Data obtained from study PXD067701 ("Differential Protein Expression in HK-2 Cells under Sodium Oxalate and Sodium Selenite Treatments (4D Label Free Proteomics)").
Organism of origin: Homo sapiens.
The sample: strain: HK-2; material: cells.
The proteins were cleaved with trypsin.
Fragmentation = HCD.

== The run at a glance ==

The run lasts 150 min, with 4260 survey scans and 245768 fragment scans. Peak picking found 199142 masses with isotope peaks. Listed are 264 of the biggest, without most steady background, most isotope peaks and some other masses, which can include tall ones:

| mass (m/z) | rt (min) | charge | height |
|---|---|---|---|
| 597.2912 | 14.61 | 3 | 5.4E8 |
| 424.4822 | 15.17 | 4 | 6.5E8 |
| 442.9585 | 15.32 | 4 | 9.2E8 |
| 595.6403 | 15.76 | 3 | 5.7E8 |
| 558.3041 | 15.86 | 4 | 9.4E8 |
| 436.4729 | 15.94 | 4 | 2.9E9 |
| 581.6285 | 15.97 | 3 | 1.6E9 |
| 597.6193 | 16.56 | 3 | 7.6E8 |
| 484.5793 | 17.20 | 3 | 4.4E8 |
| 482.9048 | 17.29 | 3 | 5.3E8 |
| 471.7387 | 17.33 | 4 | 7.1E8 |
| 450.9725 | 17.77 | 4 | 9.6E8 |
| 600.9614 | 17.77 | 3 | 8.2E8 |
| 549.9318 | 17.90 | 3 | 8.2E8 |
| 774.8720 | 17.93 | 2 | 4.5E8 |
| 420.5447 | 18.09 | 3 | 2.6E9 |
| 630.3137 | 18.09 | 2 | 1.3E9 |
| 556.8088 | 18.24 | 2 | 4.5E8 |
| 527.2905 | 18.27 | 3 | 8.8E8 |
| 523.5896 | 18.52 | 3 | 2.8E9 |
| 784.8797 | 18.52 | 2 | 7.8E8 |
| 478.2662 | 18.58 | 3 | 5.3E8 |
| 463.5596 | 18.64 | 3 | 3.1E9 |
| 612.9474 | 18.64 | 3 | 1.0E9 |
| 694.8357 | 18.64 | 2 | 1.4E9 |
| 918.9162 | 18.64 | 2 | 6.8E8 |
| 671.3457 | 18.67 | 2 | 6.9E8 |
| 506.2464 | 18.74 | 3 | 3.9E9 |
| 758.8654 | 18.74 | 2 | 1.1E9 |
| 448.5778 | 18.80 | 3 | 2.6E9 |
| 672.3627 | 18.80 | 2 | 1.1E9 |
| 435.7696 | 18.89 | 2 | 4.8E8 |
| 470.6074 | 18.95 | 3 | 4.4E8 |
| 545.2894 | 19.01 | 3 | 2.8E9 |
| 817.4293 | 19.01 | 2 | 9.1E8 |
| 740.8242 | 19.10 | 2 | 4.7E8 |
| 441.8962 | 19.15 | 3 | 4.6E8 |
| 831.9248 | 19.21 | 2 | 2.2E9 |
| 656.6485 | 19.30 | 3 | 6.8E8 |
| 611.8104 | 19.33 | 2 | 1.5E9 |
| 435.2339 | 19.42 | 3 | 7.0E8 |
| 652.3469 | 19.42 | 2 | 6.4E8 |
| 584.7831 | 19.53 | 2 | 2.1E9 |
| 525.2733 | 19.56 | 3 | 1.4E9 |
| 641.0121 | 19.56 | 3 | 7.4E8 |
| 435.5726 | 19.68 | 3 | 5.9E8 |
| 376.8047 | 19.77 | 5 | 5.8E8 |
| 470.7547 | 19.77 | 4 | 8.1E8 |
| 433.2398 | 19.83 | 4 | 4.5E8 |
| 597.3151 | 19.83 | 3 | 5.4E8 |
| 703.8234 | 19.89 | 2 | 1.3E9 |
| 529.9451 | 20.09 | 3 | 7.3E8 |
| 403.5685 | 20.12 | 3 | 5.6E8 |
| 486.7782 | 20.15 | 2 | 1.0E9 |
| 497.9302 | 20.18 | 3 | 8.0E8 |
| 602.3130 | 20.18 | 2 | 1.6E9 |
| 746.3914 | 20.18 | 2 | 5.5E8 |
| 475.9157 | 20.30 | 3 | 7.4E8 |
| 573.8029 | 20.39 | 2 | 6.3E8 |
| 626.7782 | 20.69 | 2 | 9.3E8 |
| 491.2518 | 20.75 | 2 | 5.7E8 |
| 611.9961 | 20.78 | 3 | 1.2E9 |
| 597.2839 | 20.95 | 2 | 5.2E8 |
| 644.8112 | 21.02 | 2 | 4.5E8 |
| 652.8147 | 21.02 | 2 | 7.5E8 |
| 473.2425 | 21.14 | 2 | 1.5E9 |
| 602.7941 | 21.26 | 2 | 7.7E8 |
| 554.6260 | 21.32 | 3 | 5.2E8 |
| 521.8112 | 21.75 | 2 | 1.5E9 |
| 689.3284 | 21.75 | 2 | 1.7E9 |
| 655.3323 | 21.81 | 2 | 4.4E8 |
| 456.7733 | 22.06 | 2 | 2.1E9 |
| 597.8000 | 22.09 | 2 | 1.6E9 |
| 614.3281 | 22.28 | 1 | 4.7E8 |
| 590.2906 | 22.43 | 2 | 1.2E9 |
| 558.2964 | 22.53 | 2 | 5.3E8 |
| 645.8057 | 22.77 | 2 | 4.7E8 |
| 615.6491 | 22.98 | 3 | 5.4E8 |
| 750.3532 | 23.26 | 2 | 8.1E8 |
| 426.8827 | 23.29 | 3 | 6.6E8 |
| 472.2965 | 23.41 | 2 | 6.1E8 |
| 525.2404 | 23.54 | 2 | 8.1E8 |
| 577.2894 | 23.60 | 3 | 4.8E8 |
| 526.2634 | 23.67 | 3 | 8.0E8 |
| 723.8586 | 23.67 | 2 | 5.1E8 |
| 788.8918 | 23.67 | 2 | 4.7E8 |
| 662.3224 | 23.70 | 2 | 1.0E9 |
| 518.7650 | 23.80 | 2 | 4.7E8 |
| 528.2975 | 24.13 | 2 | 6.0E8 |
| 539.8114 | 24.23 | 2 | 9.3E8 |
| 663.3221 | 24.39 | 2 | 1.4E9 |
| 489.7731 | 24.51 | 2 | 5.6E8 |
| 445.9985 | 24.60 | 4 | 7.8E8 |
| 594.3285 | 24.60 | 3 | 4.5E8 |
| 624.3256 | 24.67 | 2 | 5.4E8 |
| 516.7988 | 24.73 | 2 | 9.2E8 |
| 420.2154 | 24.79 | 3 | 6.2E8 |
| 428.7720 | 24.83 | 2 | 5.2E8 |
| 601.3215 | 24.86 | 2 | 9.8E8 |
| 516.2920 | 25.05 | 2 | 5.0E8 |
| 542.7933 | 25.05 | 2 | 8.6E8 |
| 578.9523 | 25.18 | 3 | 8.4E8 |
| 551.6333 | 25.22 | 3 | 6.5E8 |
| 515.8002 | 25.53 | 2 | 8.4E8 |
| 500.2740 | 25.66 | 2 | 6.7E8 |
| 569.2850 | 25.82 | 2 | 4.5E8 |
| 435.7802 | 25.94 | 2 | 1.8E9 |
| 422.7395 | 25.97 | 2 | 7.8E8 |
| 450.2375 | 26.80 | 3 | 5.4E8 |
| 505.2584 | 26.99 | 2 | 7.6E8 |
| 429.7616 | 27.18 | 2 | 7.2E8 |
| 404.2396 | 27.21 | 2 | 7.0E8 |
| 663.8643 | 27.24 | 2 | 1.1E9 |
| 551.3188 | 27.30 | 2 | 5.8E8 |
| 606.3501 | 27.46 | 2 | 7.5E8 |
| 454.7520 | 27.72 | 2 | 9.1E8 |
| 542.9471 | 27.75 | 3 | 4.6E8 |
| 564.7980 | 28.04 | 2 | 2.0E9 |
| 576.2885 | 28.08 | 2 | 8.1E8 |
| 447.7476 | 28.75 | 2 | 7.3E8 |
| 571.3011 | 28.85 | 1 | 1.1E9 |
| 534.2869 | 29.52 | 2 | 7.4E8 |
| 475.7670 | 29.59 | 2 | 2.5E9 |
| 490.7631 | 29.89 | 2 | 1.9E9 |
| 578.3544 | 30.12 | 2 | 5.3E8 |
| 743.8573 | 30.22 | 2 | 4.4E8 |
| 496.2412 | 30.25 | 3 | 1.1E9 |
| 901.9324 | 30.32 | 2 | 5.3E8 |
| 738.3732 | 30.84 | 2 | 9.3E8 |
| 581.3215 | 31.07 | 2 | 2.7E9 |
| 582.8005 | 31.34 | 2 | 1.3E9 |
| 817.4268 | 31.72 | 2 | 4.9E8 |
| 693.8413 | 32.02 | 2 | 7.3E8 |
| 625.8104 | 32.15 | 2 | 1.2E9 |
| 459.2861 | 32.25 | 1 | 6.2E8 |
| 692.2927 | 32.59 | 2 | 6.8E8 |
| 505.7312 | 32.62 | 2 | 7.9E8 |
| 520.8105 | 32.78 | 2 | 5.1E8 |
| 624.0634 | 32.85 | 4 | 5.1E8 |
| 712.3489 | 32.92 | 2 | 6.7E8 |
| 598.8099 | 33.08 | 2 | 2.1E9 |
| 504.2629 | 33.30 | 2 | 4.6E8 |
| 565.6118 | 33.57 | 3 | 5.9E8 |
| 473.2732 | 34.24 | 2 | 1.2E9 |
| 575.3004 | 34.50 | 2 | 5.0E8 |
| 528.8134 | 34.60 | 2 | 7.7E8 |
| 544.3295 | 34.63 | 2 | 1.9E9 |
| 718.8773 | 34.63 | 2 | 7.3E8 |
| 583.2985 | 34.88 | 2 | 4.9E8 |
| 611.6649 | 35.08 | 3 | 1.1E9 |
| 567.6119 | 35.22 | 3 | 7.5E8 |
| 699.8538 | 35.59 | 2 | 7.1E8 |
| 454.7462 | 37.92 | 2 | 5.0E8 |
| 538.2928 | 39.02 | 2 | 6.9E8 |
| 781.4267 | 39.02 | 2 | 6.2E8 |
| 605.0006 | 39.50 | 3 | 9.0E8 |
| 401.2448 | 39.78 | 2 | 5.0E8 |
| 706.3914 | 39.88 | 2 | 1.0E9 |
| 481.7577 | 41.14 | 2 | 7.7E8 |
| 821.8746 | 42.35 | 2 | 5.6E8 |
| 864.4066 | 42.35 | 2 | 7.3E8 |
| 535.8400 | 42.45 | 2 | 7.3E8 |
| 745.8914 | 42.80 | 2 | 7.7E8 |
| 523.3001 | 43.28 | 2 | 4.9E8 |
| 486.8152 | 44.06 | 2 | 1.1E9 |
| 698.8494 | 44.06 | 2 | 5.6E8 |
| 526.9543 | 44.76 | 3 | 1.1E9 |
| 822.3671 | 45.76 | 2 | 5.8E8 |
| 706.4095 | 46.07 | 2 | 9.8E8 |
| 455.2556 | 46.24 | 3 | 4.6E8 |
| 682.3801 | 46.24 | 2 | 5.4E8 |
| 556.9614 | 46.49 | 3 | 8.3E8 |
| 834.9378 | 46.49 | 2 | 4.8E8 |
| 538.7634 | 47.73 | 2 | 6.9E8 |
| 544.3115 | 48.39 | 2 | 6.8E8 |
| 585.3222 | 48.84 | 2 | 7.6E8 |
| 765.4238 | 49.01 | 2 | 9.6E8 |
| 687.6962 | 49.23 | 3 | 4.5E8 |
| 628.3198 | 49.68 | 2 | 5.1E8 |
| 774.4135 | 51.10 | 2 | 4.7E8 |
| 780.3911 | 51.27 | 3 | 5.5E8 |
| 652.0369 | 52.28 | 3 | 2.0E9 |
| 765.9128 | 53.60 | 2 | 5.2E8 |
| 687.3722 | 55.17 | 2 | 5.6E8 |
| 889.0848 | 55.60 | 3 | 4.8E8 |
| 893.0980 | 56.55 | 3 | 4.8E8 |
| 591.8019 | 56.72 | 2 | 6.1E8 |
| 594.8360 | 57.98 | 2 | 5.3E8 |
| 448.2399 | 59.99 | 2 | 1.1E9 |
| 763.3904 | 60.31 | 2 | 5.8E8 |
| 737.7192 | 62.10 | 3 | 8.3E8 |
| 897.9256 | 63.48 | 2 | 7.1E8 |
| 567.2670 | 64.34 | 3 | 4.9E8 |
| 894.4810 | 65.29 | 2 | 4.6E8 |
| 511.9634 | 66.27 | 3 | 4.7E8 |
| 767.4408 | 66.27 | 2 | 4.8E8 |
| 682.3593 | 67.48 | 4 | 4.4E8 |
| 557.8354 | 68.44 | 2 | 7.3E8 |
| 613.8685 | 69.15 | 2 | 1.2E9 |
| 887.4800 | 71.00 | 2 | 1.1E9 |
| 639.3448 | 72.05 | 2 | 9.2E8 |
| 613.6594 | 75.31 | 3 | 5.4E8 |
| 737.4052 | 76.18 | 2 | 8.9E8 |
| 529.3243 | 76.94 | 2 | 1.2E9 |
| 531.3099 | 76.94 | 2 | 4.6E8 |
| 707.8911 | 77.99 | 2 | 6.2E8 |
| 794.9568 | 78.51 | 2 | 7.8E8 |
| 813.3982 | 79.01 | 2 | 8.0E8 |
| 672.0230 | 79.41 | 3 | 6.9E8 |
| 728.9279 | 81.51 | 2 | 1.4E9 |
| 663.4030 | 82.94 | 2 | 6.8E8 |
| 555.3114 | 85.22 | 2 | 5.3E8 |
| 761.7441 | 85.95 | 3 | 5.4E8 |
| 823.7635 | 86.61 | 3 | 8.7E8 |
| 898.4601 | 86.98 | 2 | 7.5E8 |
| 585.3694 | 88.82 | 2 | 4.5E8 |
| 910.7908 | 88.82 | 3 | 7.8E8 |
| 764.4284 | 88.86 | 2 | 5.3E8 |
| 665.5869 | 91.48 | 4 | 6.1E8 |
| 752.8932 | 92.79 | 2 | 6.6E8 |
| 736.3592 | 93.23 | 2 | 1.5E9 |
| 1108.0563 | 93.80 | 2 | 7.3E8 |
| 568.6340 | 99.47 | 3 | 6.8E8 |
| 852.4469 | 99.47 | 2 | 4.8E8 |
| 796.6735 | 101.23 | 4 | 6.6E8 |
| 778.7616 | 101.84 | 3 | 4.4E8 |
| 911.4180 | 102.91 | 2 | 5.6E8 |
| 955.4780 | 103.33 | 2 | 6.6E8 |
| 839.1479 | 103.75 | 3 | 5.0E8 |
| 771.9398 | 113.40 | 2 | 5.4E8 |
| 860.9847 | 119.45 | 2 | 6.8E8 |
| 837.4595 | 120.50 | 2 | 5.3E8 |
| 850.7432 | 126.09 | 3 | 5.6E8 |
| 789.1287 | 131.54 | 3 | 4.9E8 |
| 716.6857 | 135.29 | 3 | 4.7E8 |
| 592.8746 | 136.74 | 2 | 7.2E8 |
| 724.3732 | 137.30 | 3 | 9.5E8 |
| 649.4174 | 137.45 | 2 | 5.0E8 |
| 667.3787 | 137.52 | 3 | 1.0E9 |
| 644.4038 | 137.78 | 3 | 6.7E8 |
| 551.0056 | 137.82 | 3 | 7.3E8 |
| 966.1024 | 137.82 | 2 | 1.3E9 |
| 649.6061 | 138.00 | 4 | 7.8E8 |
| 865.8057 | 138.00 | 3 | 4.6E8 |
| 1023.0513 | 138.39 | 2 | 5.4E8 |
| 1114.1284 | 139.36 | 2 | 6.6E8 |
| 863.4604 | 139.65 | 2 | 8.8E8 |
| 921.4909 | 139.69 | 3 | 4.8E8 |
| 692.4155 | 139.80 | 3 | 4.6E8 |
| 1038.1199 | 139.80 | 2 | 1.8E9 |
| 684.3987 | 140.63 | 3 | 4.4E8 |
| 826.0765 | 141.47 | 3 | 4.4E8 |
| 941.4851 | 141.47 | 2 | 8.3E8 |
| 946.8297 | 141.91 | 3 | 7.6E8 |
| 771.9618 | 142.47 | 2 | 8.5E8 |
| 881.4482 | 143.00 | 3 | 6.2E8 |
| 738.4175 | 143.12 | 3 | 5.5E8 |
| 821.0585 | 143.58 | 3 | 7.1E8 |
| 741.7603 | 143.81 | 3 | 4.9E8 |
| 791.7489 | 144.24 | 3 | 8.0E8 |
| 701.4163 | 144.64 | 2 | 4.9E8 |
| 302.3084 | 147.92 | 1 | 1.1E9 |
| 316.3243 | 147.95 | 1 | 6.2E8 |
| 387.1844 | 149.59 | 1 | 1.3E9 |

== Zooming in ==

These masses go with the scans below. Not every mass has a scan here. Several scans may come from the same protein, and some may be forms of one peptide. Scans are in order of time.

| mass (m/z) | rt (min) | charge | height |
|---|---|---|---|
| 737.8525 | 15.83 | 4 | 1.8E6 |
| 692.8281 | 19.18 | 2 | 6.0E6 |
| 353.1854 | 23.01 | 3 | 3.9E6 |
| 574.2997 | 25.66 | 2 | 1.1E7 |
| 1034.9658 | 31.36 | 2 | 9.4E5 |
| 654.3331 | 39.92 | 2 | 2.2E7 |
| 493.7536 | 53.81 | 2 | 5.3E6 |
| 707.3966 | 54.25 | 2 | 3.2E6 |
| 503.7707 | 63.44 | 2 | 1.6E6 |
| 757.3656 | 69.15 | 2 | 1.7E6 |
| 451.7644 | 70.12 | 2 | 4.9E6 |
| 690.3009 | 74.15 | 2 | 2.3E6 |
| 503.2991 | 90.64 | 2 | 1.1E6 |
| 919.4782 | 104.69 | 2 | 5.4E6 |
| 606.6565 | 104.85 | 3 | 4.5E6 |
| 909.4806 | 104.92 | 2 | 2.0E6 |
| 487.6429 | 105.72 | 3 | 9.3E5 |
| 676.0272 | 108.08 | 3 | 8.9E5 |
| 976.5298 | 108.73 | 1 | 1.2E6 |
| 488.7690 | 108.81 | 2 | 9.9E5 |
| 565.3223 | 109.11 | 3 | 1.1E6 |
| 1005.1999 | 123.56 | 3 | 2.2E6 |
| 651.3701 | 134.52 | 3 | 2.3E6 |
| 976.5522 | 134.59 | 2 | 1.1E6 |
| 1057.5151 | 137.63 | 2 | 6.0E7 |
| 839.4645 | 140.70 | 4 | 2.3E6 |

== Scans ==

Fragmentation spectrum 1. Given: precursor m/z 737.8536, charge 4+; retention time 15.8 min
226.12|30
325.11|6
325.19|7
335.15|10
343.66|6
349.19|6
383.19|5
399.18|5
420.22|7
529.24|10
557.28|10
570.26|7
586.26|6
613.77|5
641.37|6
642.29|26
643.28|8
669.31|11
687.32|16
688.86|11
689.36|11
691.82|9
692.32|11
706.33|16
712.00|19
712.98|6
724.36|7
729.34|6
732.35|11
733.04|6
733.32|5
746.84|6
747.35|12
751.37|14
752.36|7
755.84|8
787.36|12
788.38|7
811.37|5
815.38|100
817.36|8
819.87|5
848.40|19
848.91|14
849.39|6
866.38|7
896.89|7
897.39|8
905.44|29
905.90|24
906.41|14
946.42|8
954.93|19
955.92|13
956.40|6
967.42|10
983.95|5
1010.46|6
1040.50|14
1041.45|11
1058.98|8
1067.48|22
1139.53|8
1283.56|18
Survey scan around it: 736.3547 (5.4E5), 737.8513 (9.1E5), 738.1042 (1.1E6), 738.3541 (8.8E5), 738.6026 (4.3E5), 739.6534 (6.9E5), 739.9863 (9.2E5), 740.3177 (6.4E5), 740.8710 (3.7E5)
Annotated peaks:
349.19: y3
420.22: y4
557.28: y5
751.37: y7
866.38: y8
967.42: y9
613.77: y11^2
1283.56: y12
642.29: y12^2
691.82: y13^2
755.84: y14^2
819.87: y15^2
848.40: y16^2
954.93: y18^2
1067.48: y20^2
712.00: y20^3
788.38: y22^3
529.24: b4
586.26: b5
687.32: b6
815.38: b7
1139.53: b10
746.84: y14-18^2
811.37: y15-17^2
896.89: y17-17^2
946.42: y18-17^2
1010.46: y19-17^2
1058.98: y20-17^2
669.31: b6-18
335.15: b6-18^2
399.18: b7-18^2
733.32: precursor-18^4
226.12: internal QP
325.19: internal PQV
897.39: y17-17^2+i
ID: RQEDGTQPQVNGQQVGC(cam)VTDGHHASSR [99%]

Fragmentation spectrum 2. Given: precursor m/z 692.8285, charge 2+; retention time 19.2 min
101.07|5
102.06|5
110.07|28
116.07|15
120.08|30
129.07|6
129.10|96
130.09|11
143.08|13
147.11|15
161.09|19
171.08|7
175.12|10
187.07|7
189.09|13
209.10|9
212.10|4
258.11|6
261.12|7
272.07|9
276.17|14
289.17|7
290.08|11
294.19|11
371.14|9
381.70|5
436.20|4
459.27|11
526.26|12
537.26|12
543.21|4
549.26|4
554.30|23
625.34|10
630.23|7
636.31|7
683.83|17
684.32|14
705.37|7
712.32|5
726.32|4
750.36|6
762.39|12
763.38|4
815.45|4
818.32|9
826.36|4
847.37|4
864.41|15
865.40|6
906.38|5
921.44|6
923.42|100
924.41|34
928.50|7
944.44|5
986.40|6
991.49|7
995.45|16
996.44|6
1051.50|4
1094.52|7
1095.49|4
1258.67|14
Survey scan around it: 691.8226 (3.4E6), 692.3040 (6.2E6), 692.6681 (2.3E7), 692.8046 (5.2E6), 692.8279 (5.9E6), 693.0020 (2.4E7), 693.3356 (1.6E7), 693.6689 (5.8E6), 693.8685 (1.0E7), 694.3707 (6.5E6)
Annotated peaks:
175.12: y1
289.17: y2
549.26: y4
712.32: y5
826.36: y6
923.42: y7
1051.50: y8
526.26: y8^2
187.07: b2
906.38: y7-17
102.06: a1
683.83: precursor-18^2
684.32: precursor-17^2
120.08: imm F
ID: EGFKPNYMENR [99%]

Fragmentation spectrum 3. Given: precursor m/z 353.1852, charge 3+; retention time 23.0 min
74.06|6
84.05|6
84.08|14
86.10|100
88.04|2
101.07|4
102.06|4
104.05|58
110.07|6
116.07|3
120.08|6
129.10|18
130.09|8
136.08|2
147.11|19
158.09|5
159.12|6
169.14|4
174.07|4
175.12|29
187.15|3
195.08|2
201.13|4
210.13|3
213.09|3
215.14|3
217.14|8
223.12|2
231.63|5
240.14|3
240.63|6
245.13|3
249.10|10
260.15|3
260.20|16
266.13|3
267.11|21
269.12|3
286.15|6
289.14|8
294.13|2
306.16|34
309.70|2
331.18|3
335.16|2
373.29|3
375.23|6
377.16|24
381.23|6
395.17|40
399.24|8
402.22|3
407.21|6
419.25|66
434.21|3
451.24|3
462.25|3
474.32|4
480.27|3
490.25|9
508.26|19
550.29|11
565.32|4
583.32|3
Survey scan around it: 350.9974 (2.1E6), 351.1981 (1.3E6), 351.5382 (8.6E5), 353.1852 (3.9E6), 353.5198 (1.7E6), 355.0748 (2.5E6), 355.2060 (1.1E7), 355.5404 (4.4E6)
Annotated peaks:
175.12: y1
306.16: y2
419.25: y3
210.13: y3^2
550.29: y4
267.11: b2
395.17: b3
508.26: b4
158.09: y1-17
289.14: y2-17
402.22: y3-17
249.10: b2-18
377.16: b3-18
490.25: b4-18
102.06: a1
217.14: internal LM-28
245.13: internal LM
266.13: internal HQ
84.05: imm E-18
86.10: imm L/I
101.07: imm Q
104.05: imm M
110.07: imm H
ID: EHQLMLMR [99%]

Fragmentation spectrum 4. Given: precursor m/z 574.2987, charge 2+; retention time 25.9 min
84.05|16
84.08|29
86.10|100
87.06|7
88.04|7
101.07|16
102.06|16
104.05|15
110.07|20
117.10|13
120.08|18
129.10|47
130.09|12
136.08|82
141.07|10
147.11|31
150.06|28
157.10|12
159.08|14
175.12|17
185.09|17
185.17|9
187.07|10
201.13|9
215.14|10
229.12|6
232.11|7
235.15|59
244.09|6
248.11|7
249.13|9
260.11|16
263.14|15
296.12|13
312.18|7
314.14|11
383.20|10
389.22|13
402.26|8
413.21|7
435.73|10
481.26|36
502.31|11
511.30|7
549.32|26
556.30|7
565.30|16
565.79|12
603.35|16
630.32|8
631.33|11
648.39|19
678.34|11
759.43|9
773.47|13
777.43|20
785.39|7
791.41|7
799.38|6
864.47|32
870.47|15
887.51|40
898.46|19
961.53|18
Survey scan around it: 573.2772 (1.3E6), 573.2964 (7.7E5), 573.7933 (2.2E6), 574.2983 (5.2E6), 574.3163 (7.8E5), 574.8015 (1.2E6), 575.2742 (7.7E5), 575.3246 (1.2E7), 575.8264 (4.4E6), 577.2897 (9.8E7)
Annotated peaks:
175.12: y1
549.32: y4
648.39: y5
777.43: y6
389.22: y6^2
864.47: y7
961.53: y8
481.26: y8^2
187.07: b2
759.43: y6-18
159.08: a2
565.30: precursor-18^2
565.79: precursor-17^2
314.14: internal EPS
413.21: internal PSEV
84.05: imm E-18
86.10: imm L/I
87.06: imm N
102.06: imm E
120.08: imm F
ID: GEPSEVFINR [99%]

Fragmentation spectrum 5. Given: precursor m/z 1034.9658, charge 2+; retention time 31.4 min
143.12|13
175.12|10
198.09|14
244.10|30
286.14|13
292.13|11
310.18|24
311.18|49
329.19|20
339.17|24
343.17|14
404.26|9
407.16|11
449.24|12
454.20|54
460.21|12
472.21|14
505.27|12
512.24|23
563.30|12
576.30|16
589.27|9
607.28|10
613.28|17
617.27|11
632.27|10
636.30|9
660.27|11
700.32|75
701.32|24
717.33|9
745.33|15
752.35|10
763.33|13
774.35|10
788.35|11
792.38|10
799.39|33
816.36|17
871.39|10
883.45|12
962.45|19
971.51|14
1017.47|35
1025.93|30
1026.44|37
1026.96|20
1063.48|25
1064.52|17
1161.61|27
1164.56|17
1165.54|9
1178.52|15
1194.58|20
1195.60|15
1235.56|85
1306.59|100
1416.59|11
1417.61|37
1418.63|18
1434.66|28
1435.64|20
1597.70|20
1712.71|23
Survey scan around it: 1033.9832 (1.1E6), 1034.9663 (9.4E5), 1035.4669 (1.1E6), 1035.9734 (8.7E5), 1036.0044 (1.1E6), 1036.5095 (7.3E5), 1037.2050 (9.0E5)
Annotated peaks:
310.18: y2
512.24: y4
613.28: y5
700.32: y6
799.39: y7
962.45: y8
1063.48: y9
1178.52: y10
1235.56: y11
1306.59: y12
1434.66: y13
1597.70: y14
1712.71: y15
244.10: b3
472.21: b5
763.33: b7
1417.61: y13-17
339.17: b4-18
454.20: b5-18
617.27: b6-18
745.33: b7-18
816.36: b8-18
1026.44: precursor-17^2
286.14: internal GID
292.13: internal YQ
343.17: internal GGID
407.16: internal DYQ
ID: EGGIDYQAGDTYVSTSDYK [99%]

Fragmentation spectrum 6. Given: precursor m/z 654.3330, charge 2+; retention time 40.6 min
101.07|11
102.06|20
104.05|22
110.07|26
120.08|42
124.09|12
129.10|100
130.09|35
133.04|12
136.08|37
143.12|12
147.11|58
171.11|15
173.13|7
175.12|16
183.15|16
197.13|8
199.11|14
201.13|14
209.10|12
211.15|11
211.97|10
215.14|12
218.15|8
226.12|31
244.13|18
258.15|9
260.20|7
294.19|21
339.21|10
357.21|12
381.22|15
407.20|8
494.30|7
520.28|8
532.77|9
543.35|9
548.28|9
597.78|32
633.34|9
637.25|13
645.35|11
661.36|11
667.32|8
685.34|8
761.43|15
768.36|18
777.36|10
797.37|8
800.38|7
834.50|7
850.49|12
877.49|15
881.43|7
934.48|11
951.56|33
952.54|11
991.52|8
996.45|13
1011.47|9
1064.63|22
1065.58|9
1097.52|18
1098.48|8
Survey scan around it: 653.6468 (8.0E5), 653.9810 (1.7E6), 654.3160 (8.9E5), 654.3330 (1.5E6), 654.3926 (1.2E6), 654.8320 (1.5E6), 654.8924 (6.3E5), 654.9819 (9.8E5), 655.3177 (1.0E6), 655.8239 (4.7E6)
Annotated peaks:
147.11: y1
294.19: y2
768.36: y6
881.43: y7
996.45: y8
1097.52: y9
597.78: y10^2
211.15: b2
129.10: y1-18
130.09: y1-17
183.15: a2
102.06: imm E
120.08: imm F
ID: LPTDITEEDFK [99%]

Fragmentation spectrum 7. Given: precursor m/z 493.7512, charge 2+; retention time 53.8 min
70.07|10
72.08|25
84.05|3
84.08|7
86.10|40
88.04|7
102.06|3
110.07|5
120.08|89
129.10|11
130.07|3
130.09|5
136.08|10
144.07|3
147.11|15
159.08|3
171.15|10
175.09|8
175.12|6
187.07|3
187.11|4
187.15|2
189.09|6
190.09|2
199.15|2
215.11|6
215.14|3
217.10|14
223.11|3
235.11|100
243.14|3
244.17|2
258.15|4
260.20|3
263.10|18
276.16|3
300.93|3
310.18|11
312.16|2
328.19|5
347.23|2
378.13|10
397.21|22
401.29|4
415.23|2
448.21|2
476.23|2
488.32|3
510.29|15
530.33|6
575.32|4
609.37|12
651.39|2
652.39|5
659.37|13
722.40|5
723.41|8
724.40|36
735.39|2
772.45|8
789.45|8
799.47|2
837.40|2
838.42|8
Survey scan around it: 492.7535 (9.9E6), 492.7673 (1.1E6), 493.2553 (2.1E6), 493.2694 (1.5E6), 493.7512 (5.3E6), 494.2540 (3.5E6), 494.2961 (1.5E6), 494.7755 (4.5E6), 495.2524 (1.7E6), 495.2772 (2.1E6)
Annotated peaks:
147.11: y1
310.18: y2
397.21: y3
510.29: y4
609.37: y5
724.40: y6
263.10: b2
378.13: b3
129.10: y1-18
130.09: y1-17
88.04: a1
235.11: a2
187.11: internal DV-28
215.11: internal DV
328.19: internal DVL
72.08: imm V
84.08: imm K-17
86.10: imm L/I
120.08: imm F
136.08: imm Y
ID: DFDVLSYK [99%]

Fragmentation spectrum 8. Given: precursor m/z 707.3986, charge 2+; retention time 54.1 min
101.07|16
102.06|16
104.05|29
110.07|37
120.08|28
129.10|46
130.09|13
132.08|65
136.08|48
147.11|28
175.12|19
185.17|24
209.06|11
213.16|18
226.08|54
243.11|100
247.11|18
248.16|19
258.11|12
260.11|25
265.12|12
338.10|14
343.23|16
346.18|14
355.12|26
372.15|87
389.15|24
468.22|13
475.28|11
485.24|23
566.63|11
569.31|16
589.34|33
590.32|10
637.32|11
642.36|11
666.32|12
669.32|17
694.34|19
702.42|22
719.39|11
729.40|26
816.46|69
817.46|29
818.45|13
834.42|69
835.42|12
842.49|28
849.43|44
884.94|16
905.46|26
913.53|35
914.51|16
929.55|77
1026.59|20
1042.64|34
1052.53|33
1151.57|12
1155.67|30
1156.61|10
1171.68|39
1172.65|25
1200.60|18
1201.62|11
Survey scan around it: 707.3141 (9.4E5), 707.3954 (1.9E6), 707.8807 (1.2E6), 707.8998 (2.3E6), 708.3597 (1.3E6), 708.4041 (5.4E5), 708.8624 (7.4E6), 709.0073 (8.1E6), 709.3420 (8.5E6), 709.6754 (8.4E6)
Annotated peaks:
175.12: y1
929.55: y8
1042.64: y9
1171.68: y10
243.11: b2
372.15: b3
485.24: b4
226.08: b2-17
468.22: b4-17
101.07: imm Q
102.06: imm E
ID: NQELAQLELISR [70%]

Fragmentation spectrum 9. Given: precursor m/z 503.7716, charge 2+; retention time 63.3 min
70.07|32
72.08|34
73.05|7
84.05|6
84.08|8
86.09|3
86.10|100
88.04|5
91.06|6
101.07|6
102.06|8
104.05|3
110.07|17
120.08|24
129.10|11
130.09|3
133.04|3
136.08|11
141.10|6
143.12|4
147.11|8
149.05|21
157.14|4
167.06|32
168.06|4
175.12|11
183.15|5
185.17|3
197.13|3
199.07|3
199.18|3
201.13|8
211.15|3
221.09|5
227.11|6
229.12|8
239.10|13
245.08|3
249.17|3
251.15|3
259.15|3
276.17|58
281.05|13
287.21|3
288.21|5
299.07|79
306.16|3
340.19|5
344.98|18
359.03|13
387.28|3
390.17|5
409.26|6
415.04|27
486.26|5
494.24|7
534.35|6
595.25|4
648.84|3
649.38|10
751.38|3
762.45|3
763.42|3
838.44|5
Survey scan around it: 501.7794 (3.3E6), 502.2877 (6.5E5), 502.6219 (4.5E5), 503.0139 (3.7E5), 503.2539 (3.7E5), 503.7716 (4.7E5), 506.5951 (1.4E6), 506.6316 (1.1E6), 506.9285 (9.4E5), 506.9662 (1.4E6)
Annotated peaks:
175.12: y1
288.21: y2
387.28: y3
534.35: y4
649.38: y5
762.45: y6
245.08: b2
102.06: a1
72.08: imm V
84.05: imm E-18
86.10: imm L/I
88.04: imm D
120.08: imm F
ID: EDLDFVLR [98%]

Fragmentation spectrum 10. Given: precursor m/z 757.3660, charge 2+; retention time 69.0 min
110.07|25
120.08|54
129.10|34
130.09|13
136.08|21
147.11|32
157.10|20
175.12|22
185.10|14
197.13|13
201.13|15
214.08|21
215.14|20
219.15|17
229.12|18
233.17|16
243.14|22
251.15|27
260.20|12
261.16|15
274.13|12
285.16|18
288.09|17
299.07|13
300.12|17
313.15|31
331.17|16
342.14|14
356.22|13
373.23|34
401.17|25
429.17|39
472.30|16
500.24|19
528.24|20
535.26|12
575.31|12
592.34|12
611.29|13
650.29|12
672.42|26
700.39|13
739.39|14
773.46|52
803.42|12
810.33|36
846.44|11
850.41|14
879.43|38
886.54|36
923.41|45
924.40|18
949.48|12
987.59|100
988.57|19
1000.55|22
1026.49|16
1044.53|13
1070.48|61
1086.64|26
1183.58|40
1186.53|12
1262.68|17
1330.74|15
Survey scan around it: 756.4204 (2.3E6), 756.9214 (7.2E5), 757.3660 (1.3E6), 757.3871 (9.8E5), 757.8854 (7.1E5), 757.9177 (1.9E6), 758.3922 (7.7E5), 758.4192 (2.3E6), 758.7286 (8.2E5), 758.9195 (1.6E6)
Annotated peaks:
147.11: y1
535.26: y4
650.29: y5
810.33: y6
923.41: y7
1070.48: y8
1183.58: y9
331.17: b4
129.10: y1-18
130.09: y1-17
214.08: b3-18
313.15: b4-18
846.44: b8-18
120.08: imm F
ID: GSSVLFLC(cam)DMQEK [99%]

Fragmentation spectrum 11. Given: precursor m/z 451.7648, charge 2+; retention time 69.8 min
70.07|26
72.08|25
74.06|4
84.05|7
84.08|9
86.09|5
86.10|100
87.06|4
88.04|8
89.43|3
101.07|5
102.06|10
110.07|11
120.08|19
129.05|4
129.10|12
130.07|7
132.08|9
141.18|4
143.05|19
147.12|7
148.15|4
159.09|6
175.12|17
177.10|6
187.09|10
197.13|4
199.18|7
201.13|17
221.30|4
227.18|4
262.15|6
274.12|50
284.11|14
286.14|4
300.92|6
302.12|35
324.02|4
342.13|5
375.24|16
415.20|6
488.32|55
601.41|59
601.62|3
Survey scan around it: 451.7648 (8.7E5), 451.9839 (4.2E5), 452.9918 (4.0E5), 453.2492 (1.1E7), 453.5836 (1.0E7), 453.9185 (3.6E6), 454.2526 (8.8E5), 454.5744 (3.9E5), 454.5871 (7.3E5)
Annotated peaks:
175.12: y1
262.15: y2
375.24: y3
488.32: y4
601.41: y5
302.12: b2
415.20: b3
284.11: b2-18
88.04: a1
274.12: a2
199.18: internal IL-28
201.13: internal IS
227.18: internal IL
86.10: imm L/I
159.09: imm W
ID: DWILISR [98%]

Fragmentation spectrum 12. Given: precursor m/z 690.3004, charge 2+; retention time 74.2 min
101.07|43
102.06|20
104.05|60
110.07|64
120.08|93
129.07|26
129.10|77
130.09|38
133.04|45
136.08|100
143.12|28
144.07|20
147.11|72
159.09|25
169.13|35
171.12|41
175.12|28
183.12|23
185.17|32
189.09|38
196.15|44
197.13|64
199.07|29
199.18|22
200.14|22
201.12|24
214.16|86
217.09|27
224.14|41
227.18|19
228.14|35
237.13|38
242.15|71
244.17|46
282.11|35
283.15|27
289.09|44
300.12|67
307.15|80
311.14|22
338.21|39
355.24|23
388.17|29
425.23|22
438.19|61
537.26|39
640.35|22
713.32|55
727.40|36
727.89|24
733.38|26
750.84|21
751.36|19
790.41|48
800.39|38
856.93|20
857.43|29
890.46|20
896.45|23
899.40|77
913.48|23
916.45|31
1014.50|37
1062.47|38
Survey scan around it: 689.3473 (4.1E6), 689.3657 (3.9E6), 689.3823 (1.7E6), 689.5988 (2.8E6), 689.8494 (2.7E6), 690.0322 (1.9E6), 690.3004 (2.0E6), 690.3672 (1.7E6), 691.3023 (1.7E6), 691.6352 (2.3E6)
Annotated peaks:
147.11: y1
425.23: y3
713.32: y5
899.40: y6
1062.47: y7
217.09: b2
129.10: y1-18
130.09: y1-17
199.07: b2-18
300.12: b3-18
189.09: a2
101.07: imm Q
104.05: imm M
120.08: imm F
133.04: imm C(cam)
136.08: imm Y
159.09: imm W
ID: DTTYWC(cam)QMFK [99%]

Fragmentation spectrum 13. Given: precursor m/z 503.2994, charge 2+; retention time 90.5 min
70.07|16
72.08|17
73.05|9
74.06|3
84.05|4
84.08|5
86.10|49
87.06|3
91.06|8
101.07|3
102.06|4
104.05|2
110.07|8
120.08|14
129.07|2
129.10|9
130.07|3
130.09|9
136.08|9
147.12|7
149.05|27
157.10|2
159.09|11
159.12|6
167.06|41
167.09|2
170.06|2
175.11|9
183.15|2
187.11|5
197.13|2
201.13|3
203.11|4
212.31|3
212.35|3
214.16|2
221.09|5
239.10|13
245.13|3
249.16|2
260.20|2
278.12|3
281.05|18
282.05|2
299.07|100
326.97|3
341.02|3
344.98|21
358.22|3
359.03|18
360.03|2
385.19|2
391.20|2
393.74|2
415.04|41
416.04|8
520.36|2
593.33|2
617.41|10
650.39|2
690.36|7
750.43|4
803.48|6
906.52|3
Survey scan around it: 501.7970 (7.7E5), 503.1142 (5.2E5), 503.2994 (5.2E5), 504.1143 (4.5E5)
Annotated peaks:
147.12: y1
260.20: y2
520.36: y4
617.41: y5
203.11: b2
129.10: y1-18
130.09: y1-17
393.74: y6-17^2
74.06: a1
175.11: a2
358.22: internal PFI
70.07: imm P
84.08: imm K-17
86.10: imm L/I
120.08: imm F
159.09: imm W
ID: TTWPFIIK [45%]

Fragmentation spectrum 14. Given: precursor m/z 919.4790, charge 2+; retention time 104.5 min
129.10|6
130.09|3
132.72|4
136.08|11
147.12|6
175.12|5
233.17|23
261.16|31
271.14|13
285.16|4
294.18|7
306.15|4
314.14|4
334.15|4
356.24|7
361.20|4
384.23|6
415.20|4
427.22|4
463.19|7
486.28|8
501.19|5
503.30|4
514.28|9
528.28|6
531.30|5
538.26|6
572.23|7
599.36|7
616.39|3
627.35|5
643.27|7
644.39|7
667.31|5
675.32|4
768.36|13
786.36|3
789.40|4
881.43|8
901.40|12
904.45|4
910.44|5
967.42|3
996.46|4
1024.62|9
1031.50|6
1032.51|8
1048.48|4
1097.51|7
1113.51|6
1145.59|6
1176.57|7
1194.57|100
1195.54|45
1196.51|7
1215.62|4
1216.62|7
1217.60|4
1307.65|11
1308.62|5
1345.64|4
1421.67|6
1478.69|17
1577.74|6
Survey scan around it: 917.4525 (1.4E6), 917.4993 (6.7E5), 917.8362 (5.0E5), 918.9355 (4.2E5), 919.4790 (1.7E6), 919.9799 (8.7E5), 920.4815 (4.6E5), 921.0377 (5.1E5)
Relative to scan 6, the neutral mass is about 530.29 Da heavier. The peaks in common include scan 6's y1, y2, y6, y7, y8 and y9.
Annotated peaks:
147.12: y1
294.18: y2
538.26: y4
667.31: y5
768.36: y6
881.43: y7
996.46: y8
1097.51: y9
1194.57: y10
1307.65: y11
1421.67: y12
1478.69: y13
1577.74: y14
789.40: y14^2
261.16: b2
531.30: b5
644.39: b6
129.10: y1-18
130.09: y1-17
1176.57: y10-18
514.28: b5-17
627.35: b6-17
233.17: a2
503.30: a5
616.39: a6
271.14: internal VGN
285.16: internal GNL
384.23: internal VGNL
427.22: internal LPTD
ID: LFVGNLPTDITEEDFK [99%]

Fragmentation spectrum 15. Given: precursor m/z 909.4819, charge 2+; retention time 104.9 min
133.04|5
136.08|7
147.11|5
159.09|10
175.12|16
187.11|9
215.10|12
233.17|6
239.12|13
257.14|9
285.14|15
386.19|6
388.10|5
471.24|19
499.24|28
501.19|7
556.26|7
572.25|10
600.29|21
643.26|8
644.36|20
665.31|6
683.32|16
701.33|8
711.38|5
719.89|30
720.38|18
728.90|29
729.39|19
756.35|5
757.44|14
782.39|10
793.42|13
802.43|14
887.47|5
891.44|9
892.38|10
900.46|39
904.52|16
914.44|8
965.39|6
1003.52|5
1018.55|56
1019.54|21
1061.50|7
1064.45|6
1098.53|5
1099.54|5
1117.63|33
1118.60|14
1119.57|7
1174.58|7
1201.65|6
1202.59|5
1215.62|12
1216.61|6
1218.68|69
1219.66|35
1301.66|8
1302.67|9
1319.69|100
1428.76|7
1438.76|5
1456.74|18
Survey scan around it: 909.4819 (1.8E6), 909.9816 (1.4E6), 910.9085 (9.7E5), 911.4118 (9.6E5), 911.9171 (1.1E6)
Annotated peaks:
175.12: y1
644.36: y5
757.44: y6
904.52: y7
1018.55: y8
1117.63: y9
1218.68: y10
1319.69: y11
1456.74: y12
728.90: y12^2
802.43: y13^2
215.10: b2
499.24: b4
600.29: b5
701.33: b6
914.44: b8
1061.50: b9
1174.58: b10
887.47: y7-17
1201.65: y10-17
1302.67: y11-17
1438.76: y12-18
719.89: y12-18^2
720.38: y12-17^2
793.42: y13-18^2
683.32: b6-18
782.39: b7-18
187.11: a2
900.46: precursor-18^2
239.12: internal HT
257.14: internal FH-28
285.14: internal FH
386.19: internal FHT
ID: DVFHTTVNFINQNLR [99%]

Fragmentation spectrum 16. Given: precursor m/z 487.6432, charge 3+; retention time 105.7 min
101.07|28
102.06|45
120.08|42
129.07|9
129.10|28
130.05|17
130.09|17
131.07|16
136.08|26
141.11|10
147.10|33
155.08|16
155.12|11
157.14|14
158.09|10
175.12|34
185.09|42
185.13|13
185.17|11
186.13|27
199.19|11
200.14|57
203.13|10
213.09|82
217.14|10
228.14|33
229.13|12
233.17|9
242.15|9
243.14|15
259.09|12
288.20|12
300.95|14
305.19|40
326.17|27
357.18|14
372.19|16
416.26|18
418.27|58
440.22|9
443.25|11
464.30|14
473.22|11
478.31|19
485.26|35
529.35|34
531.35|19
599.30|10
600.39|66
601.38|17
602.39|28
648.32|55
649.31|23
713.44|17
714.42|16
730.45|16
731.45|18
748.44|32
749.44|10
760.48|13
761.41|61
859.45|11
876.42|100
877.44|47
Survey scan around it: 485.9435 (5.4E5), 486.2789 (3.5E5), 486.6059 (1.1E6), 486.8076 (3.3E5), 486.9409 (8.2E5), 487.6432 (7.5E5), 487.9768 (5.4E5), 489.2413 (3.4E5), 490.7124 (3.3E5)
Annotated peaks:
175.12: y1
288.20: y2
416.26: y3
529.35: y4
600.39: y5
478.31: b5
748.44: b8
158.09: y1-17
730.45: b8-18
101.07: imm Q
ID: IPPGLVNGLALQLR [90%]

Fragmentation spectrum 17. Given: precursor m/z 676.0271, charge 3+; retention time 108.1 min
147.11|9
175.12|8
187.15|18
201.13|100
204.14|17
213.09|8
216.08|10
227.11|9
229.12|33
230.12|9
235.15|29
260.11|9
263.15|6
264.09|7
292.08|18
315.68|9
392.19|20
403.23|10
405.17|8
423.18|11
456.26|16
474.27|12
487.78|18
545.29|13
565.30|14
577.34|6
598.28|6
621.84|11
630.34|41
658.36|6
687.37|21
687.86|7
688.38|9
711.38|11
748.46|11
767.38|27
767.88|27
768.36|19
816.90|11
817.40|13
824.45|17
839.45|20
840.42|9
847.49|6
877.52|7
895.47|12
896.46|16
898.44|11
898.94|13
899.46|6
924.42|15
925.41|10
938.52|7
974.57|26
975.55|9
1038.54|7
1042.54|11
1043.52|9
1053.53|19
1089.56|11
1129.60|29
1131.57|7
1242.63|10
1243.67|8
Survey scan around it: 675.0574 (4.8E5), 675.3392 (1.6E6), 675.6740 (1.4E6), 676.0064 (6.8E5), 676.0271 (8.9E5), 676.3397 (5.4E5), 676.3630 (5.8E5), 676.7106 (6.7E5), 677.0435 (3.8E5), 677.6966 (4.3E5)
Annotated peaks:
147.11: y1
817.40: y6
1131.57: y10
630.34: y11^2
899.46: y15^2
229.12: b2
392.19: b3
1242.63: y11-17
201.13: a2
ID: IDYVLYKAVSGFYISC(cam)K [90%]

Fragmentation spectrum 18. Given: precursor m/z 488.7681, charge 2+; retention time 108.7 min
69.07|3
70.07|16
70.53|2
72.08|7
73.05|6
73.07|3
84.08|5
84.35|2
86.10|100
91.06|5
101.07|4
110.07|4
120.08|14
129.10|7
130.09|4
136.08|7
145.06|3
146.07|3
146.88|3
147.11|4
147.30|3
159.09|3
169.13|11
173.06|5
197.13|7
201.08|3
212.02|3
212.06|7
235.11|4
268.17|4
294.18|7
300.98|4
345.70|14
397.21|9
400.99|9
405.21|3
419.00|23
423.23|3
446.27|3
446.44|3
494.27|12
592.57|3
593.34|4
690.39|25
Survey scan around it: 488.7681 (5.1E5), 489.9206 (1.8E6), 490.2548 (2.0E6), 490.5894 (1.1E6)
Annotated peaks:
147.11: y1
294.18: y2
423.23: y3
494.27: y4
593.34: y5
690.39: y6
345.70: y6^2
129.10: y1-18
130.09: y1-17
405.21: y3-18
146.07: a1
169.13: internal PV-28
197.13: internal PV
268.17: internal PVA
397.21: internal PVAE
70.07: imm P
72.08: imm V
84.08: imm K-17
86.10: imm L/I
120.08: imm F
ID: (ac)-MIPVAEFK [99%]

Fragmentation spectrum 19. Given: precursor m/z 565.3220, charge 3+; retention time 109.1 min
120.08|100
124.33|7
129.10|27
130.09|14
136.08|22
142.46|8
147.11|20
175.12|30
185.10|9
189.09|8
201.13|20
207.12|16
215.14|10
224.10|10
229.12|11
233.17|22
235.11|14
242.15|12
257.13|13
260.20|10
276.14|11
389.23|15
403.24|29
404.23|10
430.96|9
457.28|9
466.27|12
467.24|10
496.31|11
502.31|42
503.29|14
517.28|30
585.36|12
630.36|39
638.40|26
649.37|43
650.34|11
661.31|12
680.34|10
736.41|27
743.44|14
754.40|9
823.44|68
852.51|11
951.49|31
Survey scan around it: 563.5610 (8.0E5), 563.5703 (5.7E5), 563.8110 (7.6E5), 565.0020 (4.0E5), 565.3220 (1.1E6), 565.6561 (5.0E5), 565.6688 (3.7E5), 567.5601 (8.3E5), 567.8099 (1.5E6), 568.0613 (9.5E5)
Annotated peaks: -
ID: none found

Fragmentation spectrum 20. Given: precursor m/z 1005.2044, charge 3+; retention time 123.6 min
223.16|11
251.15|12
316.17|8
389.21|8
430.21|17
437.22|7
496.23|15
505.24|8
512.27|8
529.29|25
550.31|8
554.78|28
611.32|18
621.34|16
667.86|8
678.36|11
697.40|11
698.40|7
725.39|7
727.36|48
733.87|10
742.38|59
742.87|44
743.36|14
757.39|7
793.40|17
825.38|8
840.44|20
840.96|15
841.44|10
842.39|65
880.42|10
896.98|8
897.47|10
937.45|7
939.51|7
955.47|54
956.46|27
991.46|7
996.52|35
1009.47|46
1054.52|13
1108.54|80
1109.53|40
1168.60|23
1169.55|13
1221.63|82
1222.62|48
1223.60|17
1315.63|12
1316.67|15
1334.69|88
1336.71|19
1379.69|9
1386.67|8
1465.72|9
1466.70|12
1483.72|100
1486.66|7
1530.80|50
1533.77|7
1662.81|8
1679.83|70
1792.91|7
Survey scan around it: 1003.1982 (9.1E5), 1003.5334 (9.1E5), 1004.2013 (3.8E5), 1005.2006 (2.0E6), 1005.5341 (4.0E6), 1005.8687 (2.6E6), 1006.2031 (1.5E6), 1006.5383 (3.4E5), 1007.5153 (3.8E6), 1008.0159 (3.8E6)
Annotated peaks:
316.17: y5^2
1679.83: y15
840.44: y15^2
1792.91: y16
896.98: y16^2
1221.63: b11
611.32: b11^2
1334.69: b12
667.86: b12^2
1662.81: y15-17
1316.67: b12-18
897.47: y16^2+i
ID: (ac)-MVSNPVHGLPFLPGTSFKDSTKTAFHR [20%]; or VRMAAVEHRHSSGLPYWPYLTAETLK at M+1 [5%]
The fragments do not clearly separate these candidates.

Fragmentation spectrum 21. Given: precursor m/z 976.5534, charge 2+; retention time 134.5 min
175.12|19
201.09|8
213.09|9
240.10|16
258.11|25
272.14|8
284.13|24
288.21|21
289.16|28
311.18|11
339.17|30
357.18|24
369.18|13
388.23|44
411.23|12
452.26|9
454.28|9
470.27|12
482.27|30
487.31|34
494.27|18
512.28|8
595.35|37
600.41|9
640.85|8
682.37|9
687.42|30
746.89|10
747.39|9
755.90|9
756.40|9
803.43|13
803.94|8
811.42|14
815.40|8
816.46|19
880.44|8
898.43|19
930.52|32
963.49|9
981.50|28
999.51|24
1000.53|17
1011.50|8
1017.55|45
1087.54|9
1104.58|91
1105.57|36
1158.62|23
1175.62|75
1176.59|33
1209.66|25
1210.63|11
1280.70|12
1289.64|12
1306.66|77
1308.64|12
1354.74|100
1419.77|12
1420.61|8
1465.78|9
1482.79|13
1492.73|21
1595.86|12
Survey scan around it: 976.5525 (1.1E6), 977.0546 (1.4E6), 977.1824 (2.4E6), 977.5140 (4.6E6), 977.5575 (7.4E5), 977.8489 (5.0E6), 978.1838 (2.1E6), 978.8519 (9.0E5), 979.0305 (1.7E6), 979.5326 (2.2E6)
Annotated peaks:
175.12: y1
288.21: y2
1158.62: y10
1354.74: y12
1482.79: y13
258.11: b2
357.18: b3
470.27: b4
1465.78: y13-17
240.10: b2-18
339.17: b3-18
452.26: b4-18
1419.77: b13-17
ID: EQVLQPVSAELLELDIR [90%]
Looks chimeric with: IDGPVISESTPIAETIMASSNESLVVNR (3+, m/z 977.18): y2 289.16, y3 388.23, b5 482.27, b6 595.35, y6 687.42, y7 816.46, b10 999.51, y9 1017.55, y10 1104.58, y12 1306.66

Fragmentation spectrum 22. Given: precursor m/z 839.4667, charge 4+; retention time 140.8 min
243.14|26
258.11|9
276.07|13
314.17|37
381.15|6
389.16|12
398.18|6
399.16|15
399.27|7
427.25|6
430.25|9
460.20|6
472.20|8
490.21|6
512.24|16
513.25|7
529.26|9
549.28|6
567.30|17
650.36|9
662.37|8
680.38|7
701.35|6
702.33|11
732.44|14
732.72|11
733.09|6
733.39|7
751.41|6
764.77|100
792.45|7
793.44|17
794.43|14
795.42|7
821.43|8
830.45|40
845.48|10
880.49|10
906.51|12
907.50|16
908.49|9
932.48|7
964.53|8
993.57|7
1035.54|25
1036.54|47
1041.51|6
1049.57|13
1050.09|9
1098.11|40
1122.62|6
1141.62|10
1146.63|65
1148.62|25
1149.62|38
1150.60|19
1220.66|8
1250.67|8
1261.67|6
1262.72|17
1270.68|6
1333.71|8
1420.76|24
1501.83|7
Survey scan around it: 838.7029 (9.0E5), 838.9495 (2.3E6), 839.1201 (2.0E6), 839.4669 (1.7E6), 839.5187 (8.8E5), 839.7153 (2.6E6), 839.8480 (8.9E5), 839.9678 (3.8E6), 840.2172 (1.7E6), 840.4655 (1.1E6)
Annotated peaks:
430.25: y4
567.30: y5
680.38: y6
880.49: y8
993.57: y9
1122.62: y10
1250.67: y11
964.53: y17^2
1098.11: y20^2
1146.63: y21^2
764.77: y21^3
1270.68: y23^2
243.14: b2
314.17: b3
427.25: b4
702.33: b6
549.28: y5-18
662.37: y6-18
ID: LEAIC(cam)DITFPPGLSQLVHLQELSLLHSPAR [99%]

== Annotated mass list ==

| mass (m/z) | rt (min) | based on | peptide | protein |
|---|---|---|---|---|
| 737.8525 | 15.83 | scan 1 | RQEDGTQPQVNGQQVGC(cam)VTDGHHASSR | USP36 |
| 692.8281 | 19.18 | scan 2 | EGFKPNYMENR | PSPC1 |
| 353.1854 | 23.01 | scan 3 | EHQLMLMR | PSPC1 |
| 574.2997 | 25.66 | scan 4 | GEPSEVFINR | PSPC1 |
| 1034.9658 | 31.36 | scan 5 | EGGIDYQAGDTYVSTSDYK | CDK13 |
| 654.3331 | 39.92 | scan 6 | LPTDITEEDFK | PSPC1 |
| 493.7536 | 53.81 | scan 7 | DFDVLSYK | SACM1L |
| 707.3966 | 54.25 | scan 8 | NQELAQLELISR (uncertain) | CDK13, if the peptide is right |
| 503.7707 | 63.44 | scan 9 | EDLDFVLR | ABCC1 |
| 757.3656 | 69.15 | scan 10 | GSSVLFLC(cam)DMQEK | ISOC2 |
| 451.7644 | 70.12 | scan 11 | DWILISR | SACM1L |
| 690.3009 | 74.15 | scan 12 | DTTYWC(cam)QMFK | MOXD1 |
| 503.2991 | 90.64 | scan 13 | TTWPFIIK (only a guess) | MOXD1, if the peptide is right |
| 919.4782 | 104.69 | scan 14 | LFVGNLPTDITEEDFK | PSPC1 |
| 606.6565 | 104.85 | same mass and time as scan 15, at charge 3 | DVFHTTVNFINQNLR | BID |
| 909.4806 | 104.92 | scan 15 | DVFHTTVNFINQNLR | BID |
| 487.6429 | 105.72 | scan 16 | IPPGLVNGLALQLR | BID |
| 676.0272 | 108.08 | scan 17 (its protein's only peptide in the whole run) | IDYVLYKAVSGFYISC(cam)K | SMPD2 (rests on one peptide) |
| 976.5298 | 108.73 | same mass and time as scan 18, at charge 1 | (ac)-MIPVAEFK | LRRC8E |
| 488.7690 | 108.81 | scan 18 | (ac)-MIPVAEFK | LRRC8E |
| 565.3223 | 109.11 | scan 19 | unlabelled | - |
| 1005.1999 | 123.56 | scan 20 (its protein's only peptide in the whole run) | (ac)-MVSNPVHGLPFLPGTSFKDSTKTAFHR (only a guess) | EFHC1, if the peptide is right (rests on one peptide) |
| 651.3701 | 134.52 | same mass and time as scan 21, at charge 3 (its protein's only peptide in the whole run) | EQVLQPVSAELLELDIR | GNL1 (rests on one peptide) |
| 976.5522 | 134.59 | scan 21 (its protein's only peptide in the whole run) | EQVLQPVSAELLELDIR | GNL1 (rests on one peptide) |
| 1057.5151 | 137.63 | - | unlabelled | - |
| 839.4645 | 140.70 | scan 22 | LEAIC(cam)DITFPPGLSQLVHLQELSLLHSPAR | LRRC8E |

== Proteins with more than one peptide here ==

- Scans 2, 3, 4, 6 and 14: 5 peptides of Paraspeckle component 1 (PSPC1, Q8WXF1). These scans cover residues 84-99, 106-115, 314-321 and 377-387 of its 523 residues.
- Scans 7 and 11: 2 peptides of Phosphatidylinositol-3-phosphatase SAC1 (SACM1L, Q9NTJ5). These scans cover residues 94-101 and 207-213 of its 587 residues.
- Scans 15 and 16: 2 peptides of BH3-interacting domain death agonist (BID, P55957). These scans cover residues 101-114 and 169-183 of its 195 residues.
- Scans 18 and 22: 2 peptides of Volume-regulated anion channel subunit LRRC8E (LRRC8E, Q6NSJ5). These scans cover residues 1-8 and 444-473 of its 796 residues.